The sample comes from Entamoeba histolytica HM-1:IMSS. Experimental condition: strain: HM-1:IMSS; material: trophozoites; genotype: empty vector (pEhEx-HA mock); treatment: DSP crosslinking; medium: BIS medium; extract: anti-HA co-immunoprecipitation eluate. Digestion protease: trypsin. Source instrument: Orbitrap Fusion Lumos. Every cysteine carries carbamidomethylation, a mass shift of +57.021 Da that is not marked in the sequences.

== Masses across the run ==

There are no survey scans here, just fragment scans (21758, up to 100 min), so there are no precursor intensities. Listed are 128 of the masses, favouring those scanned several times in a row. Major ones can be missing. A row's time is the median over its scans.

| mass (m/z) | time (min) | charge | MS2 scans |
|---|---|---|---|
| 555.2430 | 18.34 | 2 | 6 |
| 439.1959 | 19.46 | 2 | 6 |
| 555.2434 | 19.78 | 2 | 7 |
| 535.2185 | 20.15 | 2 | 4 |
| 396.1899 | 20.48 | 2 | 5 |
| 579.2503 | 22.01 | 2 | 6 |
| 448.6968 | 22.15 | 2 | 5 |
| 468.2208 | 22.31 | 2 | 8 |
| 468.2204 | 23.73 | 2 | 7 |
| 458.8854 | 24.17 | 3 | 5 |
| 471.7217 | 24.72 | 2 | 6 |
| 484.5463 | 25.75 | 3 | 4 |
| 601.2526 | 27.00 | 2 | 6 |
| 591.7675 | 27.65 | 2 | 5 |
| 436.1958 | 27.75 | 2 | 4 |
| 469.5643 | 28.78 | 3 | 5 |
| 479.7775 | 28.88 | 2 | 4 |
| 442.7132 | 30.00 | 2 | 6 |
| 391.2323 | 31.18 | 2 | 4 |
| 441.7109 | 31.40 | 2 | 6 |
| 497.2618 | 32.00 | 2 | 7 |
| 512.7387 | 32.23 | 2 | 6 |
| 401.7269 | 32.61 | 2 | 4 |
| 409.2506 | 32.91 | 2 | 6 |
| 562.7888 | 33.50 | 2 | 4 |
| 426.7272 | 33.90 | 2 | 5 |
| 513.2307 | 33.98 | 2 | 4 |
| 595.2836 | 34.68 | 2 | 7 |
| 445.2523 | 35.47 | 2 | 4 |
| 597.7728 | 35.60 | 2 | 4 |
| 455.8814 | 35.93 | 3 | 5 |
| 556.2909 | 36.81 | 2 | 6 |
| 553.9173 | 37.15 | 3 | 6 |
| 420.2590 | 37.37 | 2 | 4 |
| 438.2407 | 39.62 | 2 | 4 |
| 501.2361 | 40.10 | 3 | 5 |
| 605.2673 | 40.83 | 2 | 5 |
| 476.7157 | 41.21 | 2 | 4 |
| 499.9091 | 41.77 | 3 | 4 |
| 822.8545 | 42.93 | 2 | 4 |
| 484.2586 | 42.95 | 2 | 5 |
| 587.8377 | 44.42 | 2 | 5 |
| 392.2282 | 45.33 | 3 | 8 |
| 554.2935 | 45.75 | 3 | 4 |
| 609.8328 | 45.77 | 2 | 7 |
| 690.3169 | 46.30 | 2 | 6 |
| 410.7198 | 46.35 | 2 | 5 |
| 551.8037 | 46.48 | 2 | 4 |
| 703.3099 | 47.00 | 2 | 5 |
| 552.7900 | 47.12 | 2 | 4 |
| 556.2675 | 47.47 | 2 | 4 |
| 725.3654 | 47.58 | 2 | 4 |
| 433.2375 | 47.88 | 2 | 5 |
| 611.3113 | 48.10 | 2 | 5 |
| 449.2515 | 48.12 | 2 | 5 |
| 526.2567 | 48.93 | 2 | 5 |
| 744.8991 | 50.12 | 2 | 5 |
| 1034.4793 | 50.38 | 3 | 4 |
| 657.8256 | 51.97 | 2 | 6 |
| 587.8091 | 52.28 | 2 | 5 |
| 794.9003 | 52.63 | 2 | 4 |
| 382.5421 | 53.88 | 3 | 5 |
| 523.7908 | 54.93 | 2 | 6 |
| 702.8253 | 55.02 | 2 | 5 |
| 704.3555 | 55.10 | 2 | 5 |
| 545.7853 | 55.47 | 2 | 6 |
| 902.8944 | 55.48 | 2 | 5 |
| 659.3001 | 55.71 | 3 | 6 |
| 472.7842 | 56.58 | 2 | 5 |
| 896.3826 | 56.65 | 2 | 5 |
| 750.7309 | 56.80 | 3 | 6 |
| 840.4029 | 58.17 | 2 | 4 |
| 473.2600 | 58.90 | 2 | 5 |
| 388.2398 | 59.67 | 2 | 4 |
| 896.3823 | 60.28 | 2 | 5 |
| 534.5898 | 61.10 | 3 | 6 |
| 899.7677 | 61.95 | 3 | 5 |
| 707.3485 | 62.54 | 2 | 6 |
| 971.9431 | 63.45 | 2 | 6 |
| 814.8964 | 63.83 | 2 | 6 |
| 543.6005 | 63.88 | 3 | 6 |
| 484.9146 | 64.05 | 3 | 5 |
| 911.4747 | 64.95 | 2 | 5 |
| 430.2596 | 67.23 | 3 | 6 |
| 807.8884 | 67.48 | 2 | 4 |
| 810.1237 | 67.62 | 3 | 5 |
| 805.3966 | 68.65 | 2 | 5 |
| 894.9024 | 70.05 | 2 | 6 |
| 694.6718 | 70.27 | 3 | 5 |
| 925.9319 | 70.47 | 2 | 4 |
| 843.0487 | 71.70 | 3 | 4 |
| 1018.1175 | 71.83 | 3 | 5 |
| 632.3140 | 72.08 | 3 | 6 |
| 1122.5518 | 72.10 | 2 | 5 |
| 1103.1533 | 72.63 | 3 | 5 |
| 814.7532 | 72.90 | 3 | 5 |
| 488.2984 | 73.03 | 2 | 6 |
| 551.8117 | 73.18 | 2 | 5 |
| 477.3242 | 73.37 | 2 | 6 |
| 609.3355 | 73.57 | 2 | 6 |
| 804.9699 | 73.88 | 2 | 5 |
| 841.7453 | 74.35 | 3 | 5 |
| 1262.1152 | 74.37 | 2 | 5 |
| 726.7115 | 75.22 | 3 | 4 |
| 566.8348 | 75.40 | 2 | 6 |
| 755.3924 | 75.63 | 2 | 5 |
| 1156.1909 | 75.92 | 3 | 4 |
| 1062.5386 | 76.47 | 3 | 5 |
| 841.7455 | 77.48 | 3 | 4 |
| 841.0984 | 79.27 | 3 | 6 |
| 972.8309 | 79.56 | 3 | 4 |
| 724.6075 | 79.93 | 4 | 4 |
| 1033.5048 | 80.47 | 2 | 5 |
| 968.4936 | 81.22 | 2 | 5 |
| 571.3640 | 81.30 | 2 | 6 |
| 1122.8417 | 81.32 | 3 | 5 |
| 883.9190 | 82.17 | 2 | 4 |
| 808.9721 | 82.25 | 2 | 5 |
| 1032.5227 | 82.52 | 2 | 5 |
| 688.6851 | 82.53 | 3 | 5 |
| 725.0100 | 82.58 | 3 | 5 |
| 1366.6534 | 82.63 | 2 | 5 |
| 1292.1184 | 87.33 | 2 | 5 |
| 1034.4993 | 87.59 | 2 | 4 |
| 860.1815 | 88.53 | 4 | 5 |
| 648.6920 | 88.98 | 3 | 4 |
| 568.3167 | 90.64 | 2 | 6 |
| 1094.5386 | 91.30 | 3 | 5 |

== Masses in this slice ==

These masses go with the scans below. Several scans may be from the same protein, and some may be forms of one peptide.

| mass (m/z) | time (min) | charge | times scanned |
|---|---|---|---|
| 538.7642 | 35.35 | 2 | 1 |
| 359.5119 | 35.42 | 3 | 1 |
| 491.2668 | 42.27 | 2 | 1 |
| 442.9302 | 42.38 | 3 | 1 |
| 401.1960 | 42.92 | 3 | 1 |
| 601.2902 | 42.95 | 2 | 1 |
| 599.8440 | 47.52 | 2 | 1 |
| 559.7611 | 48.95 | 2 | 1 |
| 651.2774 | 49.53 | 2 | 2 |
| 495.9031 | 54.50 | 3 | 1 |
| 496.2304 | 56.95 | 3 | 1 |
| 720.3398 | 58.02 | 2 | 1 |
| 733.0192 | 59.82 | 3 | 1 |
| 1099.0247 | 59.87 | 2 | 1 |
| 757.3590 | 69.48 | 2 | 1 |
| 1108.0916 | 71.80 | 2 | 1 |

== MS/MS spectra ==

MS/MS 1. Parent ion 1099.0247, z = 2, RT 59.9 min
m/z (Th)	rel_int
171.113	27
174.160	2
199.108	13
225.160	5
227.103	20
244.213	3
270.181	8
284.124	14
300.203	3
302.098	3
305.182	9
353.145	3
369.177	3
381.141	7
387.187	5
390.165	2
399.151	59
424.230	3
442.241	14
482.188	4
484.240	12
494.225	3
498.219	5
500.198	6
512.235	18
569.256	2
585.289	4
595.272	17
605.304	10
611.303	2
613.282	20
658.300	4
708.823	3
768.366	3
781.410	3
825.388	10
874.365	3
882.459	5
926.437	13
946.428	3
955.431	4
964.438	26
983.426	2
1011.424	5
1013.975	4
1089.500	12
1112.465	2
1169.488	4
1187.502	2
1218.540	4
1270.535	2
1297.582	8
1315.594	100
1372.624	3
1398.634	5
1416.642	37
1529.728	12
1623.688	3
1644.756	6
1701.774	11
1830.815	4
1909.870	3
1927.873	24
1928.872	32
Top hit: GIVPEGDITPEYTGYYHSAK
Confidence: near certain
Peak assignments: 171.11 = b2; 199.11 = int(TP); 227.10 = int(PE); 270.18 = b3; 284.12 = int(PEG); 302.10 = int(EGD); 305.18 = y3; 387.19 = int(GDIT); 390.17 = int(PEY); 399.15 = int(PEGD); 424.23 = y4-H2O; 442.24 = y4; 512.24 = int(PEGDI); 605.30 = y5; 613.28 = int(PEGDIT); 658.30 = y11^2; 708.82 = y12^2; 768.37 = y6; 781.41 = b8; 825.39 = y7; 882.46 = b9; 926.44 = y8; 955.43 = y17-H2O^2; 964.44 = y17^2; 1013.98 = y18^2; 1089.50 = y9; 1218.54 = y10; 1297.58 = y11-H2O; 1315.59 = y11; 1398.63 = y12-H2O; 1416.64 = y12; 1529.73 = y13; 1644.76 = y14; 1701.77 = y15; 1830.82 = y16; 1909.87 = y17-H2O; 1927.87 = y17; 1928.87 = y17+i

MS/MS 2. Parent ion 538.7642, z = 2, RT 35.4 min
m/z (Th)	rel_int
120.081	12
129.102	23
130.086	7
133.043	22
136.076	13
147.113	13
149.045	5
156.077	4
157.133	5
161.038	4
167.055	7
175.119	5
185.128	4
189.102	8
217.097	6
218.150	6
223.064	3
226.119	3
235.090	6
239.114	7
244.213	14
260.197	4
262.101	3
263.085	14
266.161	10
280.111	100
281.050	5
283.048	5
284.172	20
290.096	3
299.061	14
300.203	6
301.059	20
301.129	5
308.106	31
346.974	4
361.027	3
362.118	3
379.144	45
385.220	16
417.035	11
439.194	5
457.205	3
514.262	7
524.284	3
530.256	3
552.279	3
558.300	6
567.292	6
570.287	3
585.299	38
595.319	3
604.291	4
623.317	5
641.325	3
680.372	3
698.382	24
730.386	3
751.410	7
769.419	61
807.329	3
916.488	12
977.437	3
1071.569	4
Top hit: CFAIAETHK
Confidence: near certain
Peak assignments: 120.08 = F immonium; 129.10 = y1-H2O; 130.09 = y1-NH3; 133.04 = a1; 147.11 = y1; 157.13 = int(AI-CO); 185.13 = int(AI); 239.11 = int(TH); 266.16 = y2-H2O; 280.11 = a2; 284.17 = y2; 290.10 = b2-H2O; 308.11 = b2; 379.14 = b3; 385.22 = y3; 439.19 = int(AETH); 514.26 = y4; 567.29 = y5-H2O; 585.30 = y5; 680.37 = y6-H2O; 698.38 = y6; 751.41 = y7-H2O; 769.42 = y7; 916.49 = y8

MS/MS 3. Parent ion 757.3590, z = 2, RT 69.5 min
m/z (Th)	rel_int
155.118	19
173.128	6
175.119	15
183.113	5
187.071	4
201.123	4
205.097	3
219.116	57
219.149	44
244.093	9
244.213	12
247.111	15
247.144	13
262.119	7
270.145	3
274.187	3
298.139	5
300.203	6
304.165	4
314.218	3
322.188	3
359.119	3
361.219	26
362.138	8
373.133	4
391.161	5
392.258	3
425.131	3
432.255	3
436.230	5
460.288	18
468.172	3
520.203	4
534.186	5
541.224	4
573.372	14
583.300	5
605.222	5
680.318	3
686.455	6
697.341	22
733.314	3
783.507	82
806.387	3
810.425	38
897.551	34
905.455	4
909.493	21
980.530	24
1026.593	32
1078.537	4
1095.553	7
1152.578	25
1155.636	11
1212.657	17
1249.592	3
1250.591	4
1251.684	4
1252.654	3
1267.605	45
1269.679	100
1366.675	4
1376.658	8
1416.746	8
Top hit: M[+15.9949]VDGDAVINFNFR
Confidence: near certain
Peak assignments: 175.12 = y1; 183.11 = b2-CH4SO; 219.12 = a2; 244.09 = int(GDA); 247.11 = b2; 298.14 = b3-CH4SO; 322.19 = y2; 359.12 = int(DGDA); 362.14 = b3; 436.23 = y3; 534.19 = b5; 541.22 = b6-CH4SO; 583.30 = y4; 605.22 = b6; 680.32 = y5-NH3; 697.34 = y5; 810.43 = y6; 909.49 = y7; 980.53 = y8; 1078.54 = y9-NH3; 1095.55 = y9; 1152.58 = y10; 1249.59 = y11-H2O; 1250.59 = y11-H2O+i; 1267.61 = y11; 1366.68 = y12

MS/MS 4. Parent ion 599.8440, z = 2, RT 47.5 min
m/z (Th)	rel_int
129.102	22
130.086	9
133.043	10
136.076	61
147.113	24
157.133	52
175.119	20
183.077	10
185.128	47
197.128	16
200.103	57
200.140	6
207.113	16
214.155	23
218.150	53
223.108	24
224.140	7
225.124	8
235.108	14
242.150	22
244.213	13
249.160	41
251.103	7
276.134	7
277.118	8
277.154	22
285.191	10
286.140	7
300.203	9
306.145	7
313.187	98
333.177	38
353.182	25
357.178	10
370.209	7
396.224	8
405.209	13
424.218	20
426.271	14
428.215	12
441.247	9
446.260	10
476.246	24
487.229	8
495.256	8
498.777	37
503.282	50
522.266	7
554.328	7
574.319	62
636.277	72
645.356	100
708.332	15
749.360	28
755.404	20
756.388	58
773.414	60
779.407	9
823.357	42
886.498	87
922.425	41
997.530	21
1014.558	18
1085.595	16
Top hit: LAQLQAAGIDAK
Confidence: near certain
Peak assignments: 129.10 = y1-H2O; 130.09 = y1-NH3; 147.11 = y1; 157.13 = a2; 185.13 = b2; 200.10 = int(AQ); 200.14 = y2-H2O; 214.16 = int(QL-CO); 218.15 = y2; 242.15 = int(QL); 285.19 = a3; 286.14 = int(GID); 313.19 = b3; 333.18 = y3; 357.18 = int(AGID); 370.21 = int(QLQ); 426.27 = b4; 441.25 = int(AQLQ); 446.26 = y4; 498.78 = y10-H2O^2; 503.28 = y5; 554.33 = b5; 574.32 = y6; 645.36 = y7; 755.40 = y8-H2O; 756.39 = y8-NH3; 773.41 = y8; 886.50 = y9; 997.53 = y10-NH3; 1014.56 = y10; 1085.60 = y11
Likely also present: SYVHM[+15.9949]LNSTLCATER (3+, m/z 599.95): 175.12 = y1; 251.10 = b2; 405.21 = y3; 476.25 = y4; 487.23 = b4; 636.28 = y5; 749.36 = y6

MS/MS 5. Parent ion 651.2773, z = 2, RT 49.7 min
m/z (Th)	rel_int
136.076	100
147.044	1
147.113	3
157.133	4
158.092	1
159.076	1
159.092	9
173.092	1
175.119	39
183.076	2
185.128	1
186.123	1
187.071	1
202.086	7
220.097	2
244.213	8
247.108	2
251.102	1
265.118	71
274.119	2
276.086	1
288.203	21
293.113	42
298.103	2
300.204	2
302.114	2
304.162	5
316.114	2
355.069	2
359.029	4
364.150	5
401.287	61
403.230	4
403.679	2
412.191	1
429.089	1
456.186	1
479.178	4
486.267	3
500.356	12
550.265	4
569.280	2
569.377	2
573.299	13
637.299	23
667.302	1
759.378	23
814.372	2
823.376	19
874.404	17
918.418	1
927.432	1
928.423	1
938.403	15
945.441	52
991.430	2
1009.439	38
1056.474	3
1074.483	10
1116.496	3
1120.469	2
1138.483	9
Top hit: YEADWSM[+15.9949]VER
Confidence: near certain
Peak assignments: 136.08 = Y immonium; 158.09 = y1-NH3; 159.08 = int(AD-CO); 159.09 = W immonium; 175.12 = y1; 187.07 = int(AD); 265.12 = a2; 274.12 = int(WS); 293.11 = b2; 298.10 = int(EAD-H2O); 302.11 = int(DW); 304.16 = y2; 316.11 = int(EAD); 364.15 = b3; 403.23 = y3; 403.68 = y6-NH3^2; 412.19 = y6^2; 479.18 = b4; 486.27 = y4-CH4SO; 550.27 = y4; 573.30 = y5-CH4SO; 637.30 = y5; 759.38 = y6-CH4SO; 823.38 = y6; 874.40 = y7-CH4SO; 938.40 = y7; 945.44 = y8-CH4SO; 991.43 = y8-H2O; 1009.44 = y8; 1074.48 = y9-CH4SO; 1120.47 = y9-H2O; 1138.48 = y9

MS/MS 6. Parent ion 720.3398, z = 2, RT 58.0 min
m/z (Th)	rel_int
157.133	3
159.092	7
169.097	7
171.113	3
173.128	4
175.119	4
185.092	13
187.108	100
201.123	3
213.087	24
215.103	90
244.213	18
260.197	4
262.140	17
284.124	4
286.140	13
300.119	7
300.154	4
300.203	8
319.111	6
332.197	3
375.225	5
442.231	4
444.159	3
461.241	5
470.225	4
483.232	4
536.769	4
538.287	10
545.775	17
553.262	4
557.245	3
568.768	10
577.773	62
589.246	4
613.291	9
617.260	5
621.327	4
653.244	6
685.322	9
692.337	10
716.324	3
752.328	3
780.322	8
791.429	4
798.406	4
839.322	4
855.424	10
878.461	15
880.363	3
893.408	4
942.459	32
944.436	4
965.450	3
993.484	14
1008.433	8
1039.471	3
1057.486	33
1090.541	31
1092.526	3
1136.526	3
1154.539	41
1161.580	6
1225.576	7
Top hit: DVAPDSGLM[+15.9949]YIDK
Confidence: near certain
Peak assignments: 169.10 = int(AP); 171.11 = int(VA); 185.09 = int(PD-CO); 187.11 = a2; 213.09 = int(PD); 215.10 = b2; 262.14 = y2; 284.12 = int(APD); 286.14 = b3; 300.12 = int(PDS); 375.23 = y3; 470.23 = int(PDSGL); 538.29 = y4; 545.78 = y10-CH4SO^2; 568.77 = y10-H2O^2; 577.77 = y10^2; 613.29 = y11^2; 617.26 = int(PDSGLM[+15.9949]); 621.33 = y5-CH4SO; 685.32 = y5; 791.43 = y7-CH4SO; 798.41 = y6; 855.42 = y7; 878.46 = y8-CH4SO; 942.46 = y8; 993.48 = y9-CH4SO; 1039.47 = y9-H2O; 1057.49 = y9; 1090.54 = y10-CH4SO; 1136.53 = y10-H2O; 1154.54 = y10; 1161.58 = y11-CH4SO; 1225.58 = y11

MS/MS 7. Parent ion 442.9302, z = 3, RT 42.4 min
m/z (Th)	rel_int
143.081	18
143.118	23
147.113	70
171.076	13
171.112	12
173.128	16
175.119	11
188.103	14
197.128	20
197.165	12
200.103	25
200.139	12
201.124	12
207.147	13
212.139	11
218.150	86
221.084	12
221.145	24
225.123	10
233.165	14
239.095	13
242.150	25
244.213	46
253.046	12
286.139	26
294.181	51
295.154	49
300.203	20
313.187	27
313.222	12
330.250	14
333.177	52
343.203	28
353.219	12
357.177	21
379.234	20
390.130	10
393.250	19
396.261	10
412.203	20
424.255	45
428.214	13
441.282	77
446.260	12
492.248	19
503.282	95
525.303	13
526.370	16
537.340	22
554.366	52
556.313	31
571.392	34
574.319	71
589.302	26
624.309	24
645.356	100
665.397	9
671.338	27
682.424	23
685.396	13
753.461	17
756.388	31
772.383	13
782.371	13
Compared with scan 4, this peptide measures about 128.10 Da heavier. Recurring here: that scan's y1, y2, y3, y4, y5, y6 and y7. Moved by the same mass: scan 4's b2 to 313.22 (b3 here), b3 to 441.28 (b4 here), b4 to 554.37 (b5 here), b5 to 682.42 (b6 here).
Top hit: KLAQLQAAGIDAK
Confidence: near certain
Peak assignments: 143.08 = int(AA); 143.12 = int(GI-CO); 147.11 = y1; 171.11 = int(GI); 200.10 = int(AQ); 200.14 = y2-H2O; 201.12 = y2-NH3; 212.14 = b4-H2O^2; 218.15 = y2; 221.15 = b4^2; 242.15 = int(QL); 286.14 = int(GID); 313.19 = int(LAQ); 313.22 = b3; 333.18 = y3; 357.18 = int(AGID); 424.26 = b4-NH3; 441.28 = b4; 446.26 = y4; 503.28 = y5; 526.37 = a5; 537.34 = b5-NH3; 554.37 = b5; 556.31 = y6-H2O; 574.32 = y6; 645.36 = y7; 665.40 = b6-NH3; 682.42 = b6; 753.46 = b7; 756.39 = y8-NH3

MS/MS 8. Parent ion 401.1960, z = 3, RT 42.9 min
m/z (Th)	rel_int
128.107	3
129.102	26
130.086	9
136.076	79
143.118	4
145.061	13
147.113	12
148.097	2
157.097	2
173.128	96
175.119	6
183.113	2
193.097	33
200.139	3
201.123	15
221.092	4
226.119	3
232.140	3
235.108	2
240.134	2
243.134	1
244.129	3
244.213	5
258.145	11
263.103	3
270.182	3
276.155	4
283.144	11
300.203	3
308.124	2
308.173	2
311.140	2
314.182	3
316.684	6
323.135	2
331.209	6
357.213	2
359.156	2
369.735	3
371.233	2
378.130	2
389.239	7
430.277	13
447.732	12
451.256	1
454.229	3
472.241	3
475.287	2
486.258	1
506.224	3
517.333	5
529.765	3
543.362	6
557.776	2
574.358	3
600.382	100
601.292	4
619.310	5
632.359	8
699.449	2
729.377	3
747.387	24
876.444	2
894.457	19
Top hit: SGYFDDKLEK
Confidence: near certain
Peak assignments: 129.10 = y1-H2O; 130.09 = y1-NH3; 136.08 = Y immonium; 145.06 = b2; 147.11 = y1; 258.15 = y2-H2O; 276.16 = y2; 308.12 = b3; 308.17 = y5-NH3^2; 316.68 = y5^2; 357.21 = int(DKL); 359.16 = int(DDK); 378.13 = int(FDD); 389.24 = y3; 447.73 = y7^2; 472.24 = int(DDKL); 486.26 = int(DKLE); 506.22 = int(FDDK); 517.33 = y4; 557.78 = y9^2; 601.29 = precursor^2; 632.36 = y5; 729.38 = y6-H2O; 747.39 = y6; 876.44 = y7-H2O; 894.46 = y7
Likely also present: TVGLVVGR (2+, m/z 400.75): 175.12 = y1; 201.12 = b2; 232.14 = y2; 331.21 = y3; 430.28 = y4; 543.36 = y5; 600.38 = y6; 699.45 = y7

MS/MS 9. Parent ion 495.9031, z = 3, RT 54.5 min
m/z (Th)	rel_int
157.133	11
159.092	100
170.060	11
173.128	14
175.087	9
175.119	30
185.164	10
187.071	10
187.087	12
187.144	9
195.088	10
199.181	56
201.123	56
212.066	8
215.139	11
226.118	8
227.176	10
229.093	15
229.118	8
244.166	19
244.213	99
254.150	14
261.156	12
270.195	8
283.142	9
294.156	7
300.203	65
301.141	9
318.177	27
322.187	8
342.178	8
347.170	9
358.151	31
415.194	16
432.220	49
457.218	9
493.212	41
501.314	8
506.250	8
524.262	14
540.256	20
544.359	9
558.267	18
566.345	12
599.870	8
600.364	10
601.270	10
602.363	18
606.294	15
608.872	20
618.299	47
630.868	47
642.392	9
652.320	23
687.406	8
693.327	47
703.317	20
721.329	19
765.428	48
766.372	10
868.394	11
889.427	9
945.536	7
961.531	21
Top hit: YGHVTYFWNGNK
Confidence: near certain
Peak assignments: 159.09 = W immonium; 261.16 = y2; 294.16 = int(GHV); 301.14 = y5-NH3^2; 318.18 = y3; 358.15 = b3; 415.19 = y4-NH3; 432.22 = y4; 457.22 = b4; 540.26 = b5-H2O; 558.27 = b5; 601.27 = y5-NH3; 618.30 = y5; 703.32 = b6-H2O; 721.33 = b6; 868.39 = b7

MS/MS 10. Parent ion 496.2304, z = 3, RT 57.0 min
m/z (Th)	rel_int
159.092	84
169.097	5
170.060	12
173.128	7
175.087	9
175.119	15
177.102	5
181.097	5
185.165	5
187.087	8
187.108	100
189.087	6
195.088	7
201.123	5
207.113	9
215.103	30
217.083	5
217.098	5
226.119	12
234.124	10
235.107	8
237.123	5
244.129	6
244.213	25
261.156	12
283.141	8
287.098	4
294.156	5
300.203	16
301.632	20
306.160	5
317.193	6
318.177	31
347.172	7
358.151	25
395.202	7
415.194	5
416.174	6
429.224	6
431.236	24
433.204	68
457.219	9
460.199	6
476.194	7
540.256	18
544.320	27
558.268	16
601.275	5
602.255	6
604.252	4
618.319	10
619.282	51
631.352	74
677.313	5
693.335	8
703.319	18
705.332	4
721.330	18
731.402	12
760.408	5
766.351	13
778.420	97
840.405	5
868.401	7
Relative to scan 9, this peptide measures about 0.98 Da heavier. Shared peaks include scan 9's b3, b4, b5, b6, b7, y2 and y3. Shifted by that mass: that scan's y4 to 433.20, y5 to 619.28.
Top hit: YGHVTYFWN[+0.9840]GNK
Confidence: near certain
Peak assignments: 159.09 = W immonium; 244.13 = y2-NH3; 261.16 = y2; 287.10 = int(N[+0.9840]GN); 294.16 = int(GHV); 301.63 = y5-NH3^2; 318.18 = y3; 358.15 = b3; 395.20 = int(GHVT); 415.19 = y4-H2O; 416.17 = y4-NH3; 429.22 = a4; 433.20 = y4; 457.22 = b4; 540.26 = b5-H2O; 558.27 = b5; 602.26 = y5-NH3; 619.28 = y5; 693.34 = a6; 703.32 = b6-H2O; 721.33 = b6; 766.35 = y6; 840.41 = a7; 868.40 = b7

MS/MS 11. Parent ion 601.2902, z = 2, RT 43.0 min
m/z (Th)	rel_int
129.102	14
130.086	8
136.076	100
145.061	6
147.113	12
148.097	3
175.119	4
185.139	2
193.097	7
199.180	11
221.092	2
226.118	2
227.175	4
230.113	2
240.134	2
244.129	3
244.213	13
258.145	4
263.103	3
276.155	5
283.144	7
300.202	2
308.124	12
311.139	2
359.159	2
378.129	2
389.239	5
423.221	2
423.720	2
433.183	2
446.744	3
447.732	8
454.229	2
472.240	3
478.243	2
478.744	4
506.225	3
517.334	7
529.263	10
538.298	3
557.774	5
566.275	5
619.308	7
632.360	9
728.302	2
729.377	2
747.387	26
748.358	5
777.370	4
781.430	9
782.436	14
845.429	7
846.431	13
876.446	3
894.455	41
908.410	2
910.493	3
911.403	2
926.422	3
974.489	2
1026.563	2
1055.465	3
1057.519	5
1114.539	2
Same neutral mass as scan 8, at another charge and at about the same time. Recurring here: scan 8's y2, y3, y4, y5, y6, y7, y7^2 and y9^2.
Top hit: SGYFDDKLEK
Confidence: near certain
Peak assignments: 129.10 = y1-H2O; 130.09 = y1-NH3; 136.08 = Y immonium; 145.06 = b2; 147.11 = y1; 193.10 = int(GY-CO); 221.09 = int(GY); 244.13 = int(DK); 258.15 = y2-H2O; 263.10 = int(FD); 276.16 = y2; 283.14 = int(YF-CO); 308.12 = b3; 311.14 = int(YF); 359.16 = int(DDK); 378.13 = int(FDD); 389.24 = y3; 447.73 = y7^2; 472.24 = int(DDKL); 506.23 = int(FDDK); 517.33 = y4; 529.26 = y8^2; 557.77 = y9^2; 632.36 = y5; 729.38 = y6-H2O; 747.39 = y6; 876.45 = y7-H2O; 894.46 = y7; 908.41 = b8-H2O; 926.42 = b8; 1055.47 = b9; 1057.52 = y8; 1114.54 = y9

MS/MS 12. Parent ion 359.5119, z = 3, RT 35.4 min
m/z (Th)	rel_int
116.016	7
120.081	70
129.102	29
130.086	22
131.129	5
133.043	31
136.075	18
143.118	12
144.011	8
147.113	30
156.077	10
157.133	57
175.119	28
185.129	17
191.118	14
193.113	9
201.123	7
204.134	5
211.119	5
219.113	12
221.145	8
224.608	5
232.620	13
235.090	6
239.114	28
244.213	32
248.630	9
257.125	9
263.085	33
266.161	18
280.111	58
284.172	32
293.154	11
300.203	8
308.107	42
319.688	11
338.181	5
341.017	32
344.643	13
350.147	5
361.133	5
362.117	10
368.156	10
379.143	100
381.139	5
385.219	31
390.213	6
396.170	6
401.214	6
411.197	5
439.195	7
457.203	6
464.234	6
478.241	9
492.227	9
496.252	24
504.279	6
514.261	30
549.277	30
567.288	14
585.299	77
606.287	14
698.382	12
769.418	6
The same neutral mass as scan 2, in a different charge state and at about the same time. Recurring here: that scan's b3, y1, y2, y3, y4, y5, y6 and y7.
Top hit: CFAIAETHK
Confidence: near certain
Peak assignments: 120.08 = F immonium; 129.10 = y1-H2O; 130.09 = y1-NH3; 133.04 = a1; 147.11 = y1; 157.13 = int(AI-CO); 185.13 = int(AI); 191.12 = int(FA-CO); 193.11 = y3^2; 211.12 = int(TH-CO); 219.11 = int(FA); 239.11 = int(TH); 248.63 = y4-H2O^2; 266.16 = y2-H2O; 280.11 = a2; 284.17 = y2; 293.15 = y5^2; 308.11 = b2; 350.15 = int(ETH-H2O); 361.13 = b3-H2O; 368.16 = int(ETH); 379.14 = b3; 385.22 = y3; 439.20 = int(AETH); 464.23 = a4; 492.23 = b4; 496.25 = y4-H2O; 514.26 = y4; 567.29 = y5-H2O; 585.30 = y5; 698.38 = y6; 769.42 = y7

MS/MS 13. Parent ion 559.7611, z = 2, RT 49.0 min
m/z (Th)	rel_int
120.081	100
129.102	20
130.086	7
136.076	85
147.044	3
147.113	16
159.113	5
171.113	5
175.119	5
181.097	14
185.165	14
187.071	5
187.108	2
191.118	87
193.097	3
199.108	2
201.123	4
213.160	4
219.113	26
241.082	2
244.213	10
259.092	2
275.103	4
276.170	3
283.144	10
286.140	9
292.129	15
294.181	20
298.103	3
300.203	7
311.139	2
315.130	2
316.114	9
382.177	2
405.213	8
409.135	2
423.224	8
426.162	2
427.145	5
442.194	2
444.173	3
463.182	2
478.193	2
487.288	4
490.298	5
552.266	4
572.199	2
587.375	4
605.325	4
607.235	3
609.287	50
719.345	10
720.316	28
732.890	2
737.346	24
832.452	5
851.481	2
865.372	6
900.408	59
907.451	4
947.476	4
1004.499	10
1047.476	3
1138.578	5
Top hit: AFYQGEEFK
Confidence: near certain
Peak assignments: 120.08 = F immonium; 129.10 = y1-H2O; 130.09 = y1-NH3; 136.08 = Y immonium; 147.11 = y1; 187.07 = int(GE); 191.12 = a2; 219.11 = b2; 241.08 = int(EE-H2O); 259.09 = int(EE); 276.17 = y2-H2O; 283.14 = int(FY-CO); 292.13 = int(YQ); 294.18 = y2; 298.10 = int(GEE-H2O); 311.14 = int(FY); 315.13 = int(QGE); 316.11 = int(GEE); 382.18 = b3; 405.21 = y3-H2O; 423.22 = y3; 442.19 = y7-NH3^2; 444.17 = int(QGEE); 463.18 = int(GEEF); 478.19 = int(YQGE); 552.27 = y4; 609.29 = y5; 720.32 = y6-NH3; 737.35 = y6; 900.41 = y7; 1047.48 = y8
Likely also present: LGDLNDTLTR (2+, m/z 559.30): 171.11 = b2; 175.12 = y1; 286.14 = b3; 490.30 = y4; 605.33 = y5; 832.45 = y7; 947.48 = y8; 1004.50 = y9

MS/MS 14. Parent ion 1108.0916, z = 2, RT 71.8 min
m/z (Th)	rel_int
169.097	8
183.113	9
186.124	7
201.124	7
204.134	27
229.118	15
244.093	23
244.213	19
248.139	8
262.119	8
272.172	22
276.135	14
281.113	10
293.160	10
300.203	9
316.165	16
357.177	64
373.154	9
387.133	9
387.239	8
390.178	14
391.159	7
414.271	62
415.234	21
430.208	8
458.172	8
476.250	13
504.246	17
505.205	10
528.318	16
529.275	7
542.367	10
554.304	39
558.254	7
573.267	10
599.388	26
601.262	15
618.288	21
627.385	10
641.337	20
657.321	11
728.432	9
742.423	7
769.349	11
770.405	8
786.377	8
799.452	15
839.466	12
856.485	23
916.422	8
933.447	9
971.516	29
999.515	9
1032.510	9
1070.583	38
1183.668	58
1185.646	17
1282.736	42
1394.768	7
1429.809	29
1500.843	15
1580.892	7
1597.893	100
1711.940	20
Top hit: LDQFNPAFVIVDQEGKPIGK
Confidence: near certain
Peak assignments: 169.10 = int(PA); 186.12 = y2-H2O; 201.12 = a2; 204.13 = y2; 229.12 = b2; 244.09 = int(DQ); 248.14 = int(QF-CO); 262.12 = int(FN); 276.14 = int(QF); 316.17 = int(PAF); 357.18 = b3; 390.18 = int(QFN); 391.16 = int(DQF); 414.27 = y4; 415.23 = int(PAFV); 430.21 = int(FNPA); 476.25 = a4; 504.25 = b4; 505.21 = int(DQFN); 528.32 = int(PAFVI); 542.37 = y5; 599.39 = y6; 601.26 = b5-NH3; 618.29 = b5; 627.39 = int(PAFVIV); 728.43 = y7; 769.35 = b7-NH3; 786.38 = b7; 799.45 = y15^2; 839.47 = y8-NH3; 856.49 = y8; 916.42 = b8-NH3; 933.45 = b8; 971.52 = y9; 1032.51 = b9; 1070.58 = y10; 1183.67 = y11; 1282.74 = y12; 1429.81 = y13; 1500.84 = y14; 1597.89 = y15; 1711.94 = y16

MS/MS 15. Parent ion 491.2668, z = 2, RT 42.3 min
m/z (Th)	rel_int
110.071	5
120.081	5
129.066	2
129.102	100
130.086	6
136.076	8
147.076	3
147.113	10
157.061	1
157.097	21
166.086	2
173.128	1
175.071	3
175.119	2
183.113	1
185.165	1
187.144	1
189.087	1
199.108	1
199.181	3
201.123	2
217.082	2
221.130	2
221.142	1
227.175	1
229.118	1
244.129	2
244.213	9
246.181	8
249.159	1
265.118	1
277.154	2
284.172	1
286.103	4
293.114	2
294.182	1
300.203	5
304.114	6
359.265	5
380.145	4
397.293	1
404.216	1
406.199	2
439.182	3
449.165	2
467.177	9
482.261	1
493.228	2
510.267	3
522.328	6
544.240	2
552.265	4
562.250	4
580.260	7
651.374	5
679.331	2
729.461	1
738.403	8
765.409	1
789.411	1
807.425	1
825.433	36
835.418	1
Top hit: GVSSEYLVK
Confidence: near certain
Peak assignments: 129.10 = a2; 130.09 = y1-NH3; 136.08 = Y immonium; 147.08 = int(SS-CO); 147.11 = y1; 157.06 = int(SS-H2O); 157.10 = b2; 175.07 = int(SS); 189.09 = int(SE-CO); 217.08 = int(SE); 244.13 = b3; 246.18 = y2; 249.16 = int(YL-CO); 265.12 = int(EY-CO); 277.15 = int(YL); 286.10 = int(SSE-H2O); 293.11 = int(EY); 304.11 = int(SSE); 359.27 = y3; 380.15 = int(SEY); 404.22 = y7-H2O^2; 406.20 = int(EYL); 467.18 = int(SSEY); 482.26 = precursor-H2O^2; 493.23 = int(SEYL); 522.33 = y4; 651.37 = y5; 738.40 = y6; 807.43 = y7-H2O; 825.43 = y7; 835.42 = b8

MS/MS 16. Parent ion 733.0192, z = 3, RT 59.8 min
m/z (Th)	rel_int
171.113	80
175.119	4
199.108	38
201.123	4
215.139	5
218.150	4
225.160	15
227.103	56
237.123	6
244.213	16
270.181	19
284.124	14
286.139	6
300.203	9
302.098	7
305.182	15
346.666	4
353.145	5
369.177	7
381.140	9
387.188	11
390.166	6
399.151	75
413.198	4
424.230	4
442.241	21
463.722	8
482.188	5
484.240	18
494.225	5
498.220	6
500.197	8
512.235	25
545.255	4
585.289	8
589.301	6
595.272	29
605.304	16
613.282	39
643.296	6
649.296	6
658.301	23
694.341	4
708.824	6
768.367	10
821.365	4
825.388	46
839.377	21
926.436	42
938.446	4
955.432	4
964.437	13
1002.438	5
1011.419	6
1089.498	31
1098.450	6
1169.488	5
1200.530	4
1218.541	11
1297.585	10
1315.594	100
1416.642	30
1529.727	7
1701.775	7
Same neutral mass as scan 1, at another charge and at about the same time. Shared peaks include scan 1's y10, y11, y11^2, y12, y12^2, y13, y15 and y17^2.
Top hit: GIVPEGDITPEYTGYYHSAK
Confidence: near certain
Peak assignments: 171.11 = b2; 199.11 = int(TP); 201.12 = y2-NH3; 215.14 = int(IT); 218.15 = y2; 227.10 = int(PE); 270.18 = b3; 284.12 = int(PEG); 286.14 = int(GDI); 302.10 = int(EGD); 305.18 = y3; 387.19 = int(GDIT); 390.17 = int(PEY); 399.15 = int(PEGD); 413.20 = y7^2; 424.23 = y4-H2O; 442.24 = y4; 463.72 = y8^2; 512.24 = int(PEGDI); 545.26 = y9^2; 605.30 = y5; 613.28 = int(PEGDIT); 643.30 = y17^3; 649.30 = y11-H2O^2; 658.30 = y11^2; 708.82 = y12^2; 768.37 = y6; 825.39 = y7; 926.44 = y8; 955.43 = y17-H2O^2; 964.44 = y17^2; 1089.50 = y9; 1200.53 = y10-H2O; 1218.54 = y10; 1297.59 = y11-H2O; 1315.59 = y11; 1416.64 = y12; 1529.73 = y13; 1701.78 = y15

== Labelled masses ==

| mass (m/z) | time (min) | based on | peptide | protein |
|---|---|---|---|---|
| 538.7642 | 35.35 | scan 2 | CFAIAETHK | phosphoglycerate mutase (2,3-diphosphoglycerate-independent) (C4LTW4) |
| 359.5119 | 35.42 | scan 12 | CFAIAETHK | phosphoglycerate mutase (2,3-diphosphoglycerate-independent) (C4LTW4) |
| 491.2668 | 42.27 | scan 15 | GVSSEYLVK | phosphoglycerate mutase (2,3-diphosphoglycerate-independent) (C4LTW4) |
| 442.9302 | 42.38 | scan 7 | KLAQLQAAGIDAK | phosphoglycerate mutase (2,3-diphosphoglycerate-independent) (C4LTW4) |
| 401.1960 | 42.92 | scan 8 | SGYFDDKLEK | phosphoglycerate mutase (2,3-diphosphoglycerate-independent) (C4LTW4) |
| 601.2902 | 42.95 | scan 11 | SGYFDDKLEK | phosphoglycerate mutase (2,3-diphosphoglycerate-independent) (C4LTW4) |
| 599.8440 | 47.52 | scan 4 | LAQLQAAGIDAK | phosphoglycerate mutase (2,3-diphosphoglycerate-independent) (C4LTW4) |
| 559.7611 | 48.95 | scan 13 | AFYQGEEFK | phosphoglycerate mutase (2,3-diphosphoglycerate-independent) (C4LTW4) |
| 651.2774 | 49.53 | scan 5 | YEADWSM[+15.9949]VER | phosphoglycerate mutase (2,3-diphosphoglycerate-independent) (C4LTW4) |
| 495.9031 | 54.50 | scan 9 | YGHVTYFWNGNK | phosphoglycerate mutase (2,3-diphosphoglycerate-independent) (C4LTW4) |
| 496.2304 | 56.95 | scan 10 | YGHVTYFWN[+0.9840]GNK | phosphoglycerate mutase (2,3-diphosphoglycerate-independent) (C4LTW4) |
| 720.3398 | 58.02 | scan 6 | DVAPDSGLM[+15.9949]YIDK | phosphoglycerate mutase (2,3-diphosphoglycerate-independent) (C4LTW4) |
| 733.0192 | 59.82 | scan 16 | GIVPEGDITPEYTGYYHSAK | phosphoglycerate mutase (2,3-diphosphoglycerate-independent) (C4LTW4) |
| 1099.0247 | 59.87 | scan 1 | GIVPEGDITPEYTGYYHSAK | phosphoglycerate mutase (2,3-diphosphoglycerate-independent) (C4LTW4) |
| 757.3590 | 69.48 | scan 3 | M[+15.9949]VDGDAVINFNFR | phosphoglycerate mutase (2,3-diphosphoglycerate-independent) (C4LTW4) |
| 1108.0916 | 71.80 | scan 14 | LDQFNPAFVIVDQEGKPIGK | phosphoglycerate mutase (2,3-diphosphoglycerate-independent) (C4LTW4) |

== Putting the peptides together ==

- Scans 1, 2, 3, 4, 5, 6, 7, 8, 9, 10, 11, 12, 13, 14, 15 and 16: 12 peptides of phosphoglycerate mutase (2,3-diphosphoglycerate-independent) (EHI_050940, C4LTW4). These scans cover residues 170-182, 186-198, 213-222, 230-249, 263-295, 305-313, 350-358 and 363-393 of its 555 residues.